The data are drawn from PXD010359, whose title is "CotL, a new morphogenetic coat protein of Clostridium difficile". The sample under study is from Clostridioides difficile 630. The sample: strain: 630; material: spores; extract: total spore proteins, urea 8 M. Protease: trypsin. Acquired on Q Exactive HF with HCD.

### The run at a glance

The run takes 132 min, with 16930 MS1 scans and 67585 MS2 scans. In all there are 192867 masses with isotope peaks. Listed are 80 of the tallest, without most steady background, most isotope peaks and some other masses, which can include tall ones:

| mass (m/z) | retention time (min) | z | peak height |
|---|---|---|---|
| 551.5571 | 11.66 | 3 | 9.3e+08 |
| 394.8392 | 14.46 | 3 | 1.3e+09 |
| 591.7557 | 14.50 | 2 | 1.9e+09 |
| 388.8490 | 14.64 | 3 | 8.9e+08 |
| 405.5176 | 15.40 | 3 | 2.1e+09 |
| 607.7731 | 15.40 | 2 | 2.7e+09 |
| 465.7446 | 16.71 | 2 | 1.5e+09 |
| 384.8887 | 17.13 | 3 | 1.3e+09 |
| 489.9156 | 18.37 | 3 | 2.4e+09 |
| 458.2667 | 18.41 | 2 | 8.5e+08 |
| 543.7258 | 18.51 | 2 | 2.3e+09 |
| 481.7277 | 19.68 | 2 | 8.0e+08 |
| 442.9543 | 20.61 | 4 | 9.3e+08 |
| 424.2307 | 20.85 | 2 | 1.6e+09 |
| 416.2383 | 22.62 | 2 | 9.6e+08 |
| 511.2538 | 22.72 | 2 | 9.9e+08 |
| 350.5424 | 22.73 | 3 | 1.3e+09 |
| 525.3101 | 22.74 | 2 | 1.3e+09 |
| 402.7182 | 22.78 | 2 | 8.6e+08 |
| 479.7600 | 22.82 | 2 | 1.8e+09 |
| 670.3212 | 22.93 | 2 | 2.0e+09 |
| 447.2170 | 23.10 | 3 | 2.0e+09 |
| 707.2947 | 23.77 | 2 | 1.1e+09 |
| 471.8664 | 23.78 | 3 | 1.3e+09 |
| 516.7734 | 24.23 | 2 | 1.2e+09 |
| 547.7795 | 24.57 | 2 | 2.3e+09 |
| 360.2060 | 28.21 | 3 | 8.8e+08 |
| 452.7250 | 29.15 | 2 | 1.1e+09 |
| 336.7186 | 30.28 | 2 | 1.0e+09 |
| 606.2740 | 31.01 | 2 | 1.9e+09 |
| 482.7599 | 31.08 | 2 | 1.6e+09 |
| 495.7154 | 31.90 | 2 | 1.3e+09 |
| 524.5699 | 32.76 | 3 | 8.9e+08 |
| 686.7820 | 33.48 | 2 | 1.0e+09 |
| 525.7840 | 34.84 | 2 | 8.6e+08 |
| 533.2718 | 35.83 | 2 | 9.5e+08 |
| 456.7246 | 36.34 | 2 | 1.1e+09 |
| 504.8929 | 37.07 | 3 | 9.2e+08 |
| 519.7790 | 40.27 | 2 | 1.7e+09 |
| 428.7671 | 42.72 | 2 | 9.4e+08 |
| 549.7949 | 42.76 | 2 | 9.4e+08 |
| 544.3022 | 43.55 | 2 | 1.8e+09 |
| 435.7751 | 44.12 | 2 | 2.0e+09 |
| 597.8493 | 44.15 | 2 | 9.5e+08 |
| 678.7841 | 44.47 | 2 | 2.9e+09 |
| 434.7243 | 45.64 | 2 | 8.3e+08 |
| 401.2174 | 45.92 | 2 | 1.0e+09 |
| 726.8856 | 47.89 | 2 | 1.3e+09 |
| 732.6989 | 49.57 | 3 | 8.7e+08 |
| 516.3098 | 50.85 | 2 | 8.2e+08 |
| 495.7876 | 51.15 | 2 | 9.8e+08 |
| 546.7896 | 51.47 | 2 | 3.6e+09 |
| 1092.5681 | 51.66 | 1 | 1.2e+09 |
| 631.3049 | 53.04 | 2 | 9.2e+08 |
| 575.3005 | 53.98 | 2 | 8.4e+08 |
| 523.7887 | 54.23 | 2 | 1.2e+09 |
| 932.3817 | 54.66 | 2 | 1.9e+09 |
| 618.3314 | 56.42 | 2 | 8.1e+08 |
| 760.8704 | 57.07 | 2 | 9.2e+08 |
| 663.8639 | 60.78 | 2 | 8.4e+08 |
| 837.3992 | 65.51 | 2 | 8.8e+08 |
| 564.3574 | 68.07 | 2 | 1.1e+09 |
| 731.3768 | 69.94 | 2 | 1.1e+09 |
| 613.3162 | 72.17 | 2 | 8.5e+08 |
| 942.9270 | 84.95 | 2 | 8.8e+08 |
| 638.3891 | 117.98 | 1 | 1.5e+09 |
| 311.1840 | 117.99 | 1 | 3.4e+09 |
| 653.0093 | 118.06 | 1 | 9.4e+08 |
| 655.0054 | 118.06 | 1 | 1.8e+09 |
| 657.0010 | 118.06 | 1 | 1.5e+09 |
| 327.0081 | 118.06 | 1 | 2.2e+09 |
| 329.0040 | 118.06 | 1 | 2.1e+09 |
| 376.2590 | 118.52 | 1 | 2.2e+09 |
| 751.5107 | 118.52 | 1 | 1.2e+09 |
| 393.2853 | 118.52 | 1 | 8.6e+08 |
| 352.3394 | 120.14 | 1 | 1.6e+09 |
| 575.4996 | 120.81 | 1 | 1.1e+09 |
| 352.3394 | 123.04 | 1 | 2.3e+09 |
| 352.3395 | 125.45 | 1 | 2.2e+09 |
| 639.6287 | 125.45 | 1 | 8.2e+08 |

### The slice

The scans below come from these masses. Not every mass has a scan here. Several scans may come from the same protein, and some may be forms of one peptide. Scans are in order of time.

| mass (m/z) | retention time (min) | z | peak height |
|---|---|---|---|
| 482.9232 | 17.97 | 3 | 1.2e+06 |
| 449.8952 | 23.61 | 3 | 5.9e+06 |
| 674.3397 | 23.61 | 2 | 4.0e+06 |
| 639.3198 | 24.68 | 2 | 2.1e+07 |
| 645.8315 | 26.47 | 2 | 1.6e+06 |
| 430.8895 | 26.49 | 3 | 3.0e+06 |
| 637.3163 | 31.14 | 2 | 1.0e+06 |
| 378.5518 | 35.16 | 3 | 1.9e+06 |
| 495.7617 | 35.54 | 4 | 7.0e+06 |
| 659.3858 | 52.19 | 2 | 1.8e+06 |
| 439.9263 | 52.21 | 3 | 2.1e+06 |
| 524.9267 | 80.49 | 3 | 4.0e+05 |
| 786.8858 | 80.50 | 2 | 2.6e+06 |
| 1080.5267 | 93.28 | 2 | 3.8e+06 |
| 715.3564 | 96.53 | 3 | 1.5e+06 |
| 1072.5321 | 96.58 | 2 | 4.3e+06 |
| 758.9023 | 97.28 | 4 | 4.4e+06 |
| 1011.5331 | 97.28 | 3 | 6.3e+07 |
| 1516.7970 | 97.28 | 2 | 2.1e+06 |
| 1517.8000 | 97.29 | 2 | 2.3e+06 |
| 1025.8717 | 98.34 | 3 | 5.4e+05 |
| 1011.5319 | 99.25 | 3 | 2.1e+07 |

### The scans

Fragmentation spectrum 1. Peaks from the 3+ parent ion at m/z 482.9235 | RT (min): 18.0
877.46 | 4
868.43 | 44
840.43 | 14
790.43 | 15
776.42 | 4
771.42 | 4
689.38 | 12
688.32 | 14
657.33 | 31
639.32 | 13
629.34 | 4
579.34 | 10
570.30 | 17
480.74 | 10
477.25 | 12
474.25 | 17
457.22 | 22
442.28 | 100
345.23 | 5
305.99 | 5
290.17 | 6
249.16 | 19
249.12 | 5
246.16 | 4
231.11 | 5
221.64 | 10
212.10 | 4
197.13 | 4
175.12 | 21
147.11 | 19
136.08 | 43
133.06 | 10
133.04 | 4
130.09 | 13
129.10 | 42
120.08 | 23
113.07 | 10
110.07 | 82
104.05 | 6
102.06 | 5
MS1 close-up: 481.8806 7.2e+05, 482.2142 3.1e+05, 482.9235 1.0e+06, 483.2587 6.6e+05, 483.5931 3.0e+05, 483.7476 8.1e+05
Peak labels: y1 +R 175.12; y2 +A 246.16; y3 +V 345.23; y4 +P 442.28; y4++ 221.64; y5 +H 579.34; y5++ 290.17; y7 +PN 790.43; y8 +S 877.46; b4 457.22; b5 +L 570.30; b6 +S 657.33; b8 +PN 868.43; b6-H2O 639.32; a6 629.34; a8 840.43; parent-NH3+++ 477.25; int(PV) 197.13; int(PN) 212.10; Imm-H 110.07
Candidate peptides:
- RDNALSPNHPVAR: 0.99

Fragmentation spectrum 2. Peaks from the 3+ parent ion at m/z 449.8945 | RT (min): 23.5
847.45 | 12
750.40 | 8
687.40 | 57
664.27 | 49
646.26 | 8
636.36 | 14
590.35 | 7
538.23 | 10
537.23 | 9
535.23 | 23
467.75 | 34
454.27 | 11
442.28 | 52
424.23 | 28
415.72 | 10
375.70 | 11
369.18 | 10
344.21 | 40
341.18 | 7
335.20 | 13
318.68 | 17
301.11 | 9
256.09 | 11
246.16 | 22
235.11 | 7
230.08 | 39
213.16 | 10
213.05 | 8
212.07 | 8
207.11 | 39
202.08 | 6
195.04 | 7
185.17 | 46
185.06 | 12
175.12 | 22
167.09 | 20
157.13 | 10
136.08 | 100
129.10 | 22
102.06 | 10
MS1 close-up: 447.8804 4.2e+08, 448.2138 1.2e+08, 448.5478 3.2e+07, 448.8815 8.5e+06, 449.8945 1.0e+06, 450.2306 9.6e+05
Relative to scan 1, the neutral mass is about 99.09 Da lighter. The peaks in common include that scan's y1, y2 and y4.
Peak labels: y1 +R 175.12; y2 +A 246.16; y4 +PV 442.28; y5 +H[Carbamidomethyl] 636.36; y5++ 318.68; y6 +N 750.40; y6++ 375.70; y7 +P 847.45; y7++ 424.23; y8++ +S 467.75; b2 +DN 230.08; b3 +A 301.11; y7-NH3++ 415.72; b2-H2O 212.07; b2-NH3 213.05; a2 202.08
Candidate peptides:
- DNALSPNH[Carbamidomethyl]PVAR: 0.90

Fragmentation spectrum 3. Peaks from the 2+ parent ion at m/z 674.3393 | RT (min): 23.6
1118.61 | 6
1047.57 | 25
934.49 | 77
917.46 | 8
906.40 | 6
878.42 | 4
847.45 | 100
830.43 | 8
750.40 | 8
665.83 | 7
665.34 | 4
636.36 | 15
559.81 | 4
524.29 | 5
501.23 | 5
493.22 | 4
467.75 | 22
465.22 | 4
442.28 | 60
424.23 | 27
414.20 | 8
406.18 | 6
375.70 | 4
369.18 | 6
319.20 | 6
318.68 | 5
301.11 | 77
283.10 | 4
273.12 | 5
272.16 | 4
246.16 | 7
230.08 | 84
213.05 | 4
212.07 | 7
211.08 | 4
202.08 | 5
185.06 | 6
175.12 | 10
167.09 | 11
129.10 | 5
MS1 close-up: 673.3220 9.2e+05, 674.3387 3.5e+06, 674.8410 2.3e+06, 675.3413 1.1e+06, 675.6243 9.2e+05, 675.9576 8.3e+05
The same neutral mass as scan 2, at another charge and at about the same time. Recurring here: scan 2's y2, y4, y5, y6, y6++, y7, y7++ and y8++.
Peak labels: y1 +R 175.12; y2 +A 246.16; y4 +PV 442.28; y5 +H[Carbamidomethyl] 636.36; y6 +N 750.40; y6++ 375.70; y7 +P 847.45; y7++ 424.23; y8 +S 934.49; y8++ 467.75; y9 +L 1047.57; y9++ 524.29; y10 +A 1118.61; y10++ 559.81; b2 +DN 230.08; b3 +A 301.11; b4 +L 414.20; b5 +S 501.23; b8 +PNH[Carbamidomethyl] 906.40; y7-NH3 830.43; y8-NH3 917.46; b2-H2O 212.07; b2-NH3 213.05; b3-H2O 283.10; a2 202.08; a3 273.12; a8 878.42; parent-H2O++ 665.34; parent-NH3++ 665.83; int(ALS) 272.16; int(PNH[Carbamidomethyl]) 406.18; int(SPNH[Carbamidomethyl]) 493.22
Candidate peptides:
- DNALSPNH[Carbamidomethyl]PVAR: 0.90

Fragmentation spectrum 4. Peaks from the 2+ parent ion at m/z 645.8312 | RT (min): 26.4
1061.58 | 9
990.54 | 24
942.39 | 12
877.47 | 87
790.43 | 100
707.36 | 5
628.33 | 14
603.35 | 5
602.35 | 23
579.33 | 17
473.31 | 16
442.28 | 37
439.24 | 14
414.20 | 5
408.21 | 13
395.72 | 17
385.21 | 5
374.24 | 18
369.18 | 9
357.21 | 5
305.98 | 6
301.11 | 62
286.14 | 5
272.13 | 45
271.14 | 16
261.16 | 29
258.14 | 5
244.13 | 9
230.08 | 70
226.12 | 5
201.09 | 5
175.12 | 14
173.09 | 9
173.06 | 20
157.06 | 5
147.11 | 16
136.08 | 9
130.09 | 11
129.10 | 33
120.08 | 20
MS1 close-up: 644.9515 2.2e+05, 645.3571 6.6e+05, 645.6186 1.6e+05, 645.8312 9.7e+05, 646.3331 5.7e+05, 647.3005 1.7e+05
Compared with scan 2, this peptide measures about 57.01 Da lighter. Shared peaks include that scan's b2, b3, y1 and y4. Moved by the same mass, divided by the ion's charge: that scan's y5 to 579.33, y7 to 790.43, y7++ to 395.72, y8++ to 439.24.
Peak labels: y1 +R 175.12; y4 +PVA 442.28; y5 +H 579.33; y7 +PN 790.43; y7++ 395.72; y8 +S 877.47; y8++ 439.24; y9 +L 990.54; y10 +A 1061.58; b2 +DN 230.08; b3 +A 301.11; b4 +L 414.20
Candidate peptides:
- DNALSPNHPVAR: 0.99

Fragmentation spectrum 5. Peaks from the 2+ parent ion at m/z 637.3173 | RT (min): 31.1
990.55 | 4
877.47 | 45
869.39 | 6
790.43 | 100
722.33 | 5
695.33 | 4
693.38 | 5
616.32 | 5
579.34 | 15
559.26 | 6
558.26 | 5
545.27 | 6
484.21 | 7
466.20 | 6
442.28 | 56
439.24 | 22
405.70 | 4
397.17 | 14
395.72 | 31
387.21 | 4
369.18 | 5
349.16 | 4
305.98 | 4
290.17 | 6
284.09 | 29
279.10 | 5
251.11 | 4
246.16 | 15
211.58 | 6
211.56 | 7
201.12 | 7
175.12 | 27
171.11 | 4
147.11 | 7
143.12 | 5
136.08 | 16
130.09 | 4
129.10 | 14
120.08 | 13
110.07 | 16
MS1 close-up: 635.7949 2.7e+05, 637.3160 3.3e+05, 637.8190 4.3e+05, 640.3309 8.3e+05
Against scan 4, this peptide measures about 17.03 Da lighter. The peaks in common include scan 4's y1, y4, y5, y7, y7++, y8, y8++ and y9. Moved by the same mass: that scan's b3 to 284.09, b4 to 397.17.
Peak labels: y1 +R 175.12; y2 +A 246.16; y4 +PV 442.28; y5 +H 579.34; y6 +N 693.38; y7 +P 790.43; y7++ 395.72; y8 +S 877.47; y8++ 439.24; y9 +L 990.55; b3 +DN[Ammonia-loss]A 284.09; b4 +L 397.17; b5 +S 484.21; y7-NH3++ 387.21; b5-H2O 466.20; a4 369.18; int(VA-CO) 143.12; int(VA) 171.11; int(LS) 201.12; int(PNH) 349.16; Imm-H 110.07
Candidate peptides:
- DN[Ammonia-loss]ALSPNHPVAR: 0.70

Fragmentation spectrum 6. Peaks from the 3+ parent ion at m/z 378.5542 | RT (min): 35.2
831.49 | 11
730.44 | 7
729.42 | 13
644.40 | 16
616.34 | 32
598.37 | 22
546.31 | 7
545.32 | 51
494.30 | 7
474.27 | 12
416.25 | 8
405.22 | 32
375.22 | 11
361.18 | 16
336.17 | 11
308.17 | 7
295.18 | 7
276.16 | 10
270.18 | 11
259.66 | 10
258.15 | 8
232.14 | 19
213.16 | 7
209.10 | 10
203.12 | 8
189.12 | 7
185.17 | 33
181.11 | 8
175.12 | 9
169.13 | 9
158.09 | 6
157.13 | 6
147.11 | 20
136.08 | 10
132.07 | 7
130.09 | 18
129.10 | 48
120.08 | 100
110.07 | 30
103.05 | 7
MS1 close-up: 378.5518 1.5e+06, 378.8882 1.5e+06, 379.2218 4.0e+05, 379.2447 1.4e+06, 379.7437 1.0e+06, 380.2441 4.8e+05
Peak labels: y1 +R 175.12; y2 +G 232.14; y3 +E 361.18; y4 +I 474.27; y6 +AA 616.34; y7 +L 729.42; b4 405.22; b4++ 203.12; b5++ +L 259.66; b6++ +A 295.18; y1-NH3 158.09; a2 169.13; int(VAH) 308.17; Imm-H 110.07
Candidate peptides:
- PVAHLAAIEGR: 0.99

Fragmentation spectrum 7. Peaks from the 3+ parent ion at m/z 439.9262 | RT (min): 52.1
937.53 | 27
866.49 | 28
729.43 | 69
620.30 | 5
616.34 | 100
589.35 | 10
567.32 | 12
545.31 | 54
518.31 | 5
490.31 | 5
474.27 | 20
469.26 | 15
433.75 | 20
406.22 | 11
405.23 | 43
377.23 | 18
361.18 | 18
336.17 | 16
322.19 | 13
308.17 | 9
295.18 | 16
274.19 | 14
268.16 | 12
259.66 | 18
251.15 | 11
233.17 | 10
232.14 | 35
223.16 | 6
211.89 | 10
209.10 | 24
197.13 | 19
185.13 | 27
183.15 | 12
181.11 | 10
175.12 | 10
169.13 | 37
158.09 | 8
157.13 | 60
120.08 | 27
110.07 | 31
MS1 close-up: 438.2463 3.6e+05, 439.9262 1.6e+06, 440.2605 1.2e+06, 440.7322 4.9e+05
Against scan 6, the neutral mass is about 184.12 Da heavier. The peaks in common include scan 6's y1, y2, y3, y4, y6 and y7. Moved by the same mass, divided by the ion's charge: scan 6's b4 to 589.35 (b6 here), b4++ to 295.18 (b6++ here).
Peak labels: y1 +R 175.12; y2 +G 232.14; y3 +E 361.18; y4 +I 474.27; y5 +A 545.31; y6 +A 616.34; y7 +L 729.43; y8 +H 866.49; y8++ 433.75; y9 +A 937.53; y9++ 469.26; y11++ +PV 567.32; b2 +IA 185.13; b6 589.35; b6++ 295.18; y1-NH3 158.09; a2 157.13; int(PV-CO) 169.13; int(AH-CO) 181.11; int(PV) 197.13; int(AH) 209.10; int(HL-CO) 223.16; int(HL) 251.15; int(APV) 268.16; int(VAH) 308.17; int(AHL) 322.19; int(PVAH) 405.23; int(PVAHL) 518.31; Imm-H 110.07
Candidate peptides:
- IAPVAHLAAIEGR: 0.99

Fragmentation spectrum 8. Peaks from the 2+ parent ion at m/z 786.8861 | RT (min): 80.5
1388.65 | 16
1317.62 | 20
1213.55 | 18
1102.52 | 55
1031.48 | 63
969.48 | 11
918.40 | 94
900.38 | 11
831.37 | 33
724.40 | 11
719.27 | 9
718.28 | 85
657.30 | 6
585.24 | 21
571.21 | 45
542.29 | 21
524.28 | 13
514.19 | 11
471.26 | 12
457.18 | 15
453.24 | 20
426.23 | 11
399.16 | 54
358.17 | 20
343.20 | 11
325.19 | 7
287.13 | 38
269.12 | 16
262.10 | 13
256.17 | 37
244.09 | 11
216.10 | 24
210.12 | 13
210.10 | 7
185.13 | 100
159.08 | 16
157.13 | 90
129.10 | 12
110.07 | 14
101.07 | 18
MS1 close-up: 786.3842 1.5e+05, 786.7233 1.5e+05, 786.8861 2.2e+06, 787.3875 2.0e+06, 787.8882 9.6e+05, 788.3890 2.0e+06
Peak labels: y2 +QD 262.10; y3 +H 399.16; y4 +D 514.19; y5 +G 571.21; y6 +F 718.28; y7 +I 831.37; y8 +S 918.40; y9 +L 1031.48; y10 +A 1102.52; y12 +SQ 1317.62; y13 +A 1388.65; b2 +AL 185.13; b3 +A 256.17; b4 +S 343.20; b5 +Q 471.26; b6 +A 542.29; y2-H2O 244.09; y8-H2O 900.38; y11-NH3 1213.55; b4-H2O 325.19; b5-H2O 453.24; b6-H2O 524.28; b8-H2O 724.40; a2 157.13; int(AS) 159.08; int(SQ) 216.10; int(ASQ-H2O) 269.12; int(ASQ) 287.13; int(ASQA) 358.17; int(FGDH) 457.18; Imm-Q 101.07; Imm-H 110.07
Candidate peptides:
- ALASQALSIFGDHQD: 0.99

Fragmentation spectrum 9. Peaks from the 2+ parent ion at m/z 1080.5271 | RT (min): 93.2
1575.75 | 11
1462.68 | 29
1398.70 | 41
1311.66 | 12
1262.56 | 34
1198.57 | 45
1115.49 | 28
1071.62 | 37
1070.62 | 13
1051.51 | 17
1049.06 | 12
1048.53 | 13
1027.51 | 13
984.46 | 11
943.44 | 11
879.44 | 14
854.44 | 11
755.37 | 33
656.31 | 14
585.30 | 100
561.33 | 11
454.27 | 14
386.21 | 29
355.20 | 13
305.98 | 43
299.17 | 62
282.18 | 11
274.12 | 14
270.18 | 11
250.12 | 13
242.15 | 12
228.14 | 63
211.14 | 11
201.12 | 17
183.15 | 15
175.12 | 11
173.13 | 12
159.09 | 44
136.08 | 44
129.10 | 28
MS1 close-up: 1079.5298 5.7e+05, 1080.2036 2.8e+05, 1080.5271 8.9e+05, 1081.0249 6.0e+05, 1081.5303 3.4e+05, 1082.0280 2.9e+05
Peak labels: y1 +R 175.12; y8 943.44; y10 +GD 1115.49; y11 +F 1262.56; y13 +SI 1462.68; y14 +L 1575.75; b2 +[Carbamyl]-AL 228.14; b3 +A 299.17; b4 +S 386.21; b6 +QA 585.30; y11-CH4SO 1198.57; y12-CH4SO 1311.66; b19-H2O++ 984.46; parent-CH4SO++ 1048.53
Candidate peptides:
- [Carbamyl]-ALASQALSIFGDHQDVM[Oxidation]AAR: 0.40

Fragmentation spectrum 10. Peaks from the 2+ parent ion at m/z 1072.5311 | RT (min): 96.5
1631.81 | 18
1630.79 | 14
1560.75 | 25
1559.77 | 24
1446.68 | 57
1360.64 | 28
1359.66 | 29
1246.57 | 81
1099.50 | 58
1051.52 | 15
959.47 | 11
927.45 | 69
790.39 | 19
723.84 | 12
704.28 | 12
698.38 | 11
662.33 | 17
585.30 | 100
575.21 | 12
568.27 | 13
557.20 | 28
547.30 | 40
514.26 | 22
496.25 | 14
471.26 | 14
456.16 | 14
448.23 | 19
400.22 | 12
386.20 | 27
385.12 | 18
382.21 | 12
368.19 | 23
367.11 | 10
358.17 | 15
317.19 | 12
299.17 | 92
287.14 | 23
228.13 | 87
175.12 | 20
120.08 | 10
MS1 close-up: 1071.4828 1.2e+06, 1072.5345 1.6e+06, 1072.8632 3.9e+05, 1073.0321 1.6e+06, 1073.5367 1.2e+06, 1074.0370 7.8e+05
Peak labels: y1 +R 175.12; y3 +AA 317.19; y4 +M 448.23; y5 +V 547.30; y6 +D 662.33; y7 +Q 790.39; y8 +H 927.45; y10 +GD 1099.50; y11 +F 1246.57; y12 +I 1359.66; y13 +S 1446.68; y13++ 723.84; y14 +L 1559.77; b2 +[Carbamyl]-AL 228.13; b3 +A 299.17; b4 +S 386.20; b5 +Q 514.26; b6 +A 585.30; b7 +L 698.38; b4-H2O 368.19; b5-H2O 496.25; b6-NH3 568.27; int(ASQ) 287.14; int(ASQA) 358.17; int(LASQ) 400.22; Imm-F 120.08
Candidate peptides:
- [Carbamyl]-ALASQALSIFGDHQDVMAAR: 0.85

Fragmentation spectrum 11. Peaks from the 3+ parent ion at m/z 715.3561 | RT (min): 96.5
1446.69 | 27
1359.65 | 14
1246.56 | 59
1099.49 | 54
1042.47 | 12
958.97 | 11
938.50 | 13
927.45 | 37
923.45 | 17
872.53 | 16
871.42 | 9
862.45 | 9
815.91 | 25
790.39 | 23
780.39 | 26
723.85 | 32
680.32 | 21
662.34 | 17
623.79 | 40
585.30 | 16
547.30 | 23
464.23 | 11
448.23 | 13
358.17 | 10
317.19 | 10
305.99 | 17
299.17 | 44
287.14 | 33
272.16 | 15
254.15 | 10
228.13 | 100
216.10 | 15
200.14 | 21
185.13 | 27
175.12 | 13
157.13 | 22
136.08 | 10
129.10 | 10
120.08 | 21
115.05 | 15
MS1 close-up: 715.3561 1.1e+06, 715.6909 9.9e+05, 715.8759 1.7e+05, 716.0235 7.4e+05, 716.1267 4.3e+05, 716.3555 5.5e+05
The same neutral mass as scan 10, at another charge and at about the same time. Recurring here: scan 10's y6, y7, y8, y10, y11, y12, y13 and y13++.
Peak labels: y1 +R 175.12; y3 +AA 317.19; y4 +M 448.23; y5 +V 547.30; y6 +D 662.34; y7 +Q 790.39; y8 +H 927.45; y8++ 464.23; y9 +D 1042.47; y10 +G 1099.49; y11 +F 1246.56; y11++ 623.79; y12 +I 1359.65; y12++ 680.32; y13 +S 1446.69; y13++ 723.85; y14++ +L 780.39; y15++ +A 815.91; y17++ +SQ 923.45; y18++ +A 958.97; b1 +[Carbamyl]-A 115.05; b2 +L 228.13; b3 +A 299.17; b6 +SQA 585.30; y16-NH3++ 871.42; a2 200.14; int(LA-CO) 157.13; int(LA) 185.13; int(SQ) 216.10; int(LAS-H2O) 254.15; int(LAS) 272.16; int(ASQ) 287.14; int(ASQA) 358.17; Imm-F 120.08
Candidate peptides:
- [Carbamyl]-ALASQALSIFGDHQDVMAAR: 0.85

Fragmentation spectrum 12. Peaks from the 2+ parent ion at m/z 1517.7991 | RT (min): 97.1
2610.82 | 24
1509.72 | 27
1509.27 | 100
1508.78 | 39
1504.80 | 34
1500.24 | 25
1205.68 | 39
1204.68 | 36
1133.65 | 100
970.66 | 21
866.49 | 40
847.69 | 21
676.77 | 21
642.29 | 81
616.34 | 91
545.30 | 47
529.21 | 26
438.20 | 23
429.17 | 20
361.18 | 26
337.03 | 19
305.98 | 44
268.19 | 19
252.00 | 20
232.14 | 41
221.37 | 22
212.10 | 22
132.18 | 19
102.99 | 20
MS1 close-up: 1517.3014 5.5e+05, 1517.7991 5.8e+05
Peak labels: y2 +GR 232.14; y3 +E 361.18; y5 +AI 545.30; y6 +A 616.34; y8 +HL 866.49; y11 +PVA 1133.65; y12 +A 1204.68; b5-NH3 529.21; b6-NH3 642.29; y12 isotope 1205.68
Candidate peptides:
- QTGC[Carbamidomethyl]VLLASGSVQEVADIAPVAHLAAIEGR via the M+2 peak: 0.60

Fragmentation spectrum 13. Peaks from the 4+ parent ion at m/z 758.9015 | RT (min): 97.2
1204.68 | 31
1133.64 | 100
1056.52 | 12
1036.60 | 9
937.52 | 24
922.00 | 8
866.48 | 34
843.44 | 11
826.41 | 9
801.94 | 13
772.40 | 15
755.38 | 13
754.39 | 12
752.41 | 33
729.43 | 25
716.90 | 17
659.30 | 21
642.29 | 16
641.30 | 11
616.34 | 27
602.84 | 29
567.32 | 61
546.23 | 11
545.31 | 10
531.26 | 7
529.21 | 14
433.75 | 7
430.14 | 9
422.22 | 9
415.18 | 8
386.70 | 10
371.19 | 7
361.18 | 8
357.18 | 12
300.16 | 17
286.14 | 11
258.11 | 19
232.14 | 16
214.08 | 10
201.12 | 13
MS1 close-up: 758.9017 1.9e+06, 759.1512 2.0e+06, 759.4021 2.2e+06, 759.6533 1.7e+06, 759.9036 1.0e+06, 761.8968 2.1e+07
Against scan 7, the neutral mass is about 1714.82 Da heavier. Recurring here: scan 7's y3, y5, y6, y7, y8, y8++, y9 and y11++.
Peak labels: y2 +GR 232.14; y3 +E 361.18; y5 +AI 545.31; y6 +A 616.34; y7 +L 729.43; y8 +H 866.48; y8++ 433.75; y9 +A 937.52; y10 +V 1036.60; y11 +P 1133.64; y11++ 567.32; y12 +A 1204.68; y12++ 602.84; y14++ +DI 716.90; y15++ +A 752.41; y16++ +V 801.94; y23+++ 754.39; b5 546.23; b7 +LL 772.40; b8 +A 843.44; y6-NH3++ 300.16; y18-NH3++ 922.00; b4-NH3 430.14; b5-NH3 529.21; b6-H2O 641.30; b6-NH3 642.29; b7-NH3 755.38; b8-NH3 826.41; b11-H2O 1056.52; int(QE) 258.11; int(VAD) 286.14; int(VQE) 357.18; int(ADIA) 371.19; int(EVAD) 415.18
Candidate peptides:
- QTGC[Carbamidomethyl]VLLASGSVQEVADIAPVAHLAAIEGR: 0.99

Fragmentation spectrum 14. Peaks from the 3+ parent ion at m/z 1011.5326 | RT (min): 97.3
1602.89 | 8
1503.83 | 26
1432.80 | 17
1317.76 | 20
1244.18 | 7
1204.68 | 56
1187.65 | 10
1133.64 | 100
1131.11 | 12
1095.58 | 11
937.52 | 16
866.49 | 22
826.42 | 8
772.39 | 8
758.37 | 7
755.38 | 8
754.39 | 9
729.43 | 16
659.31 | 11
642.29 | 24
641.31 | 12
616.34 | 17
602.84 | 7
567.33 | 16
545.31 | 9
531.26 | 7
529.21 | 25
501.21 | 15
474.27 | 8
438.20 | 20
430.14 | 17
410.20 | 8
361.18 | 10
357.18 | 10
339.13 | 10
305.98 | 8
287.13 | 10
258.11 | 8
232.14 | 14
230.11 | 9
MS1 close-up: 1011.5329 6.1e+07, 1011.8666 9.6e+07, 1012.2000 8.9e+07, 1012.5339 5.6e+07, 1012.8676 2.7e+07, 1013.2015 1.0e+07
Same neutral mass as scan 13, in a different charge state and at about the same time. The peaks in common include that scan's y6, y7, y8, y9, y11, y11++, y12 and y12++.
Peak labels: y2 +GR 232.14; y3 +E 361.18; y4 +I 474.27; y5 +A 545.31; y6 +A 616.34; y7 +L 729.43; y8 +H 866.49; y9 +A 937.52; y11 +PV 1133.64; y11++ 567.33; y12 +A 1204.68; y12++ 602.84; y13 +I 1317.76; y14 +D 1432.80; y15 +A 1503.83; y16 +V 1602.89; y22++ 1095.58; y23++ +A 1131.11; y24++ +L 1187.65; y25++ +L 1244.18; b2 +QT 230.11; b3 +G 287.13; b6 +C[Carbamidomethyl]VL 659.31; b7 +L 772.39; b4-NH3 430.14; b5-NH3 529.21; b6-H2O 641.31; b6-NH3 642.29; b7-H2O 754.39; b7-NH3 755.38; b8-NH3 826.42; int(QE) 258.11; int(VQE) 357.18
Candidate peptides:
- QTGC[Carbamidomethyl]VLLASGSVQEVADIAPVAHLAAIEGR: 0.99

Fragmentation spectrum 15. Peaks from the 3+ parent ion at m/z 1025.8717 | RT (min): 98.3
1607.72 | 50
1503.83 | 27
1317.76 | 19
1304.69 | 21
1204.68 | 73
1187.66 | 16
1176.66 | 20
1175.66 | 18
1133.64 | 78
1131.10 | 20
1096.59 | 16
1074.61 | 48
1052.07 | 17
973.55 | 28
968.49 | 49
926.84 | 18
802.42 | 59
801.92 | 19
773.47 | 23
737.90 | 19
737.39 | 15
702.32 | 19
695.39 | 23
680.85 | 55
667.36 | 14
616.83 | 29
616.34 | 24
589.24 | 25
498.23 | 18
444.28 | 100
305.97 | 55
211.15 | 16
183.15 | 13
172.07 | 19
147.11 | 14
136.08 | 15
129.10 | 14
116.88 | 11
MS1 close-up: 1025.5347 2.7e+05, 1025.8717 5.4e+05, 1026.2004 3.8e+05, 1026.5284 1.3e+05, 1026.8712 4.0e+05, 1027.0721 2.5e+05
Peak labels: y6 616.34; y11 1133.64; y12 +A 1204.68; y13 +I 1317.76; y15 +AD 1503.83; y21++ 1052.07; y23++ +AS 1131.10; y24++ +L 1187.66; b1 +[Carbamyl]-Q 172.07; b5 589.24; b6 +L 702.32
Candidate peptides:
- [Carbamyl]-QTGC[Carbamidomethyl]VLLASGSVQEVADIAPVAHLAAIEGR: 0.40

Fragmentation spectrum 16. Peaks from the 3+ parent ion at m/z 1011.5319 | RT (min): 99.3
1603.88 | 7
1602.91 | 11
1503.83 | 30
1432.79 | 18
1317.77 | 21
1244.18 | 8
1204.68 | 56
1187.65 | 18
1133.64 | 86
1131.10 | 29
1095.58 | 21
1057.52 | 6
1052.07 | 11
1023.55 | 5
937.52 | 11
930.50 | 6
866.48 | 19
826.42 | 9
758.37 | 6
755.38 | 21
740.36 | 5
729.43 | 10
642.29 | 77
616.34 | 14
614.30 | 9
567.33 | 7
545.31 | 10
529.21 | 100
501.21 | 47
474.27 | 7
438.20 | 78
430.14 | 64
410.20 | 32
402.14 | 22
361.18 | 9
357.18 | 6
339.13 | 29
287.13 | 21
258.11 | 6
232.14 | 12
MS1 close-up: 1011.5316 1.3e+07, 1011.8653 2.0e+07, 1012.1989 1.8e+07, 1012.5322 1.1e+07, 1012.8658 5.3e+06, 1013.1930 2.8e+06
The same precursor as scan 14, but 2 min later. The peaks in common include that scan's y13, y14, y15, y16, y22++, y23++, y24++ and y25++.
Peak labels: y2 +GR 232.14; y3 +E 361.18; y4 +I 474.27; y5 +A 545.31; y6 +A 616.34; y7 +L 729.43; y8 +H 866.48; y9 +A 937.52; y11 +PV 1133.64; y11++ 567.33; y12 +A 1204.68; y13 +I 1317.77; y14 +D 1432.79; y15 +A 1503.83; y16 +V 1602.91; y18++ +QE 930.50; y20++ +SV 1023.55; y21++ +G 1052.07; y22++ +S 1095.58; y23++ +A 1131.10; y24++ +L 1187.65; y25++ +L 1244.18; b3 +QTG 287.13; b4-NH3 430.14; b5-NH3 529.21; b6-NH3 642.29; b7-NH3 755.38; b8-NH3 826.42; int(QE) 258.11; int(VQE) 357.18
Candidate peptides:
- QTGC[Carbamidomethyl]VLLASGSVQEVADIAPVAHLAAIEGR: 0.99

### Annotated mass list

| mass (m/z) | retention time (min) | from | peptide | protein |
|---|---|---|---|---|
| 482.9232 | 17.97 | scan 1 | RDNALSPNHPVAR | pfo |
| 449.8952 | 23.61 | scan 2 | DNALSPNH[Carbamidomethyl]PVAR | pfo |
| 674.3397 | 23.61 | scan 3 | DNALSPNH[Carbamidomethyl]PVAR | pfo |
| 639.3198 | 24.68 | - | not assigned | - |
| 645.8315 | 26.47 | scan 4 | DNALSPNHPVAR | pfo |
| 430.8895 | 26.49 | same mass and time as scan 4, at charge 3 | DNALSPNHPVAR | pfo |
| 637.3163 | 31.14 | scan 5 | DN[Ammonia-loss]ALSPNHPVAR (uncertain) | pfo, if the peptide is right |
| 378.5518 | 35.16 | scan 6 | PVAHLAAIEGR | pfo |
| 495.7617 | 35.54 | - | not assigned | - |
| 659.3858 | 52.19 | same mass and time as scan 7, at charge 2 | IAPVAHLAAIEGR | pfo |
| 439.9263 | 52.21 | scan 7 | IAPVAHLAAIEGR | pfo |
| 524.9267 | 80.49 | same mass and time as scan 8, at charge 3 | ALASQALSIFGDHQD | pfo |
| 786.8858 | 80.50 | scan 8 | ALASQALSIFGDHQD | pfo |
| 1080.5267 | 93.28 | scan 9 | [Carbamyl]-ALASQALSIFGDHQDVM[Oxidation]AAR (only a guess) | pfo, if the peptide is right |
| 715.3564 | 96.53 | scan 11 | [Carbamyl]-ALASQALSIFGDHQDVMAAR | pfo |
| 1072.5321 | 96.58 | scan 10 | [Carbamyl]-ALASQALSIFGDHQDVMAAR | pfo |
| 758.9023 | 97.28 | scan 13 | QTGC[Carbamidomethyl]VLLASGSVQEVADIAPVAHLAAIEGR | pfo |
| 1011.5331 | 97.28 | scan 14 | QTGC[Carbamidomethyl]VLLASGSVQEVADIAPVAHLAAIEGR | pfo |
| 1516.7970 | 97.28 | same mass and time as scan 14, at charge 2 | QTGC[Carbamidomethyl]VLLASGSVQEVADIAPVAHLAAIEGR | pfo |
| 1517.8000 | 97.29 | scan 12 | QTGC[Carbamidomethyl]VLLASGSVQEVADIAPVAHLAAIEGR via the M+2 peak (uncertain) | pfo, if the peptide is right |
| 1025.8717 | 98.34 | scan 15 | [Carbamyl]-QTGC[Carbamidomethyl]VLLASGSVQEVADIAPVAHLAAIEGR (only a guess) | pfo, if the peptide is right |
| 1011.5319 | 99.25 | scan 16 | QTGC[Carbamidomethyl]VLLASGSVQEVADIAPVAHLAAIEGR | pfo |

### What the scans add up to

- Scans 1, 2, 3, 4, 6, 7, 8, 10, 11, 13, 14 and 16: 7 peptides of Pyruvate:ferredoxin oxidoreductase (pfo, Q183B6). These scans cover residues 115-164 and 204-216 of its 1179 residues. Scans 5, 9, 12 and 15 may belong here too.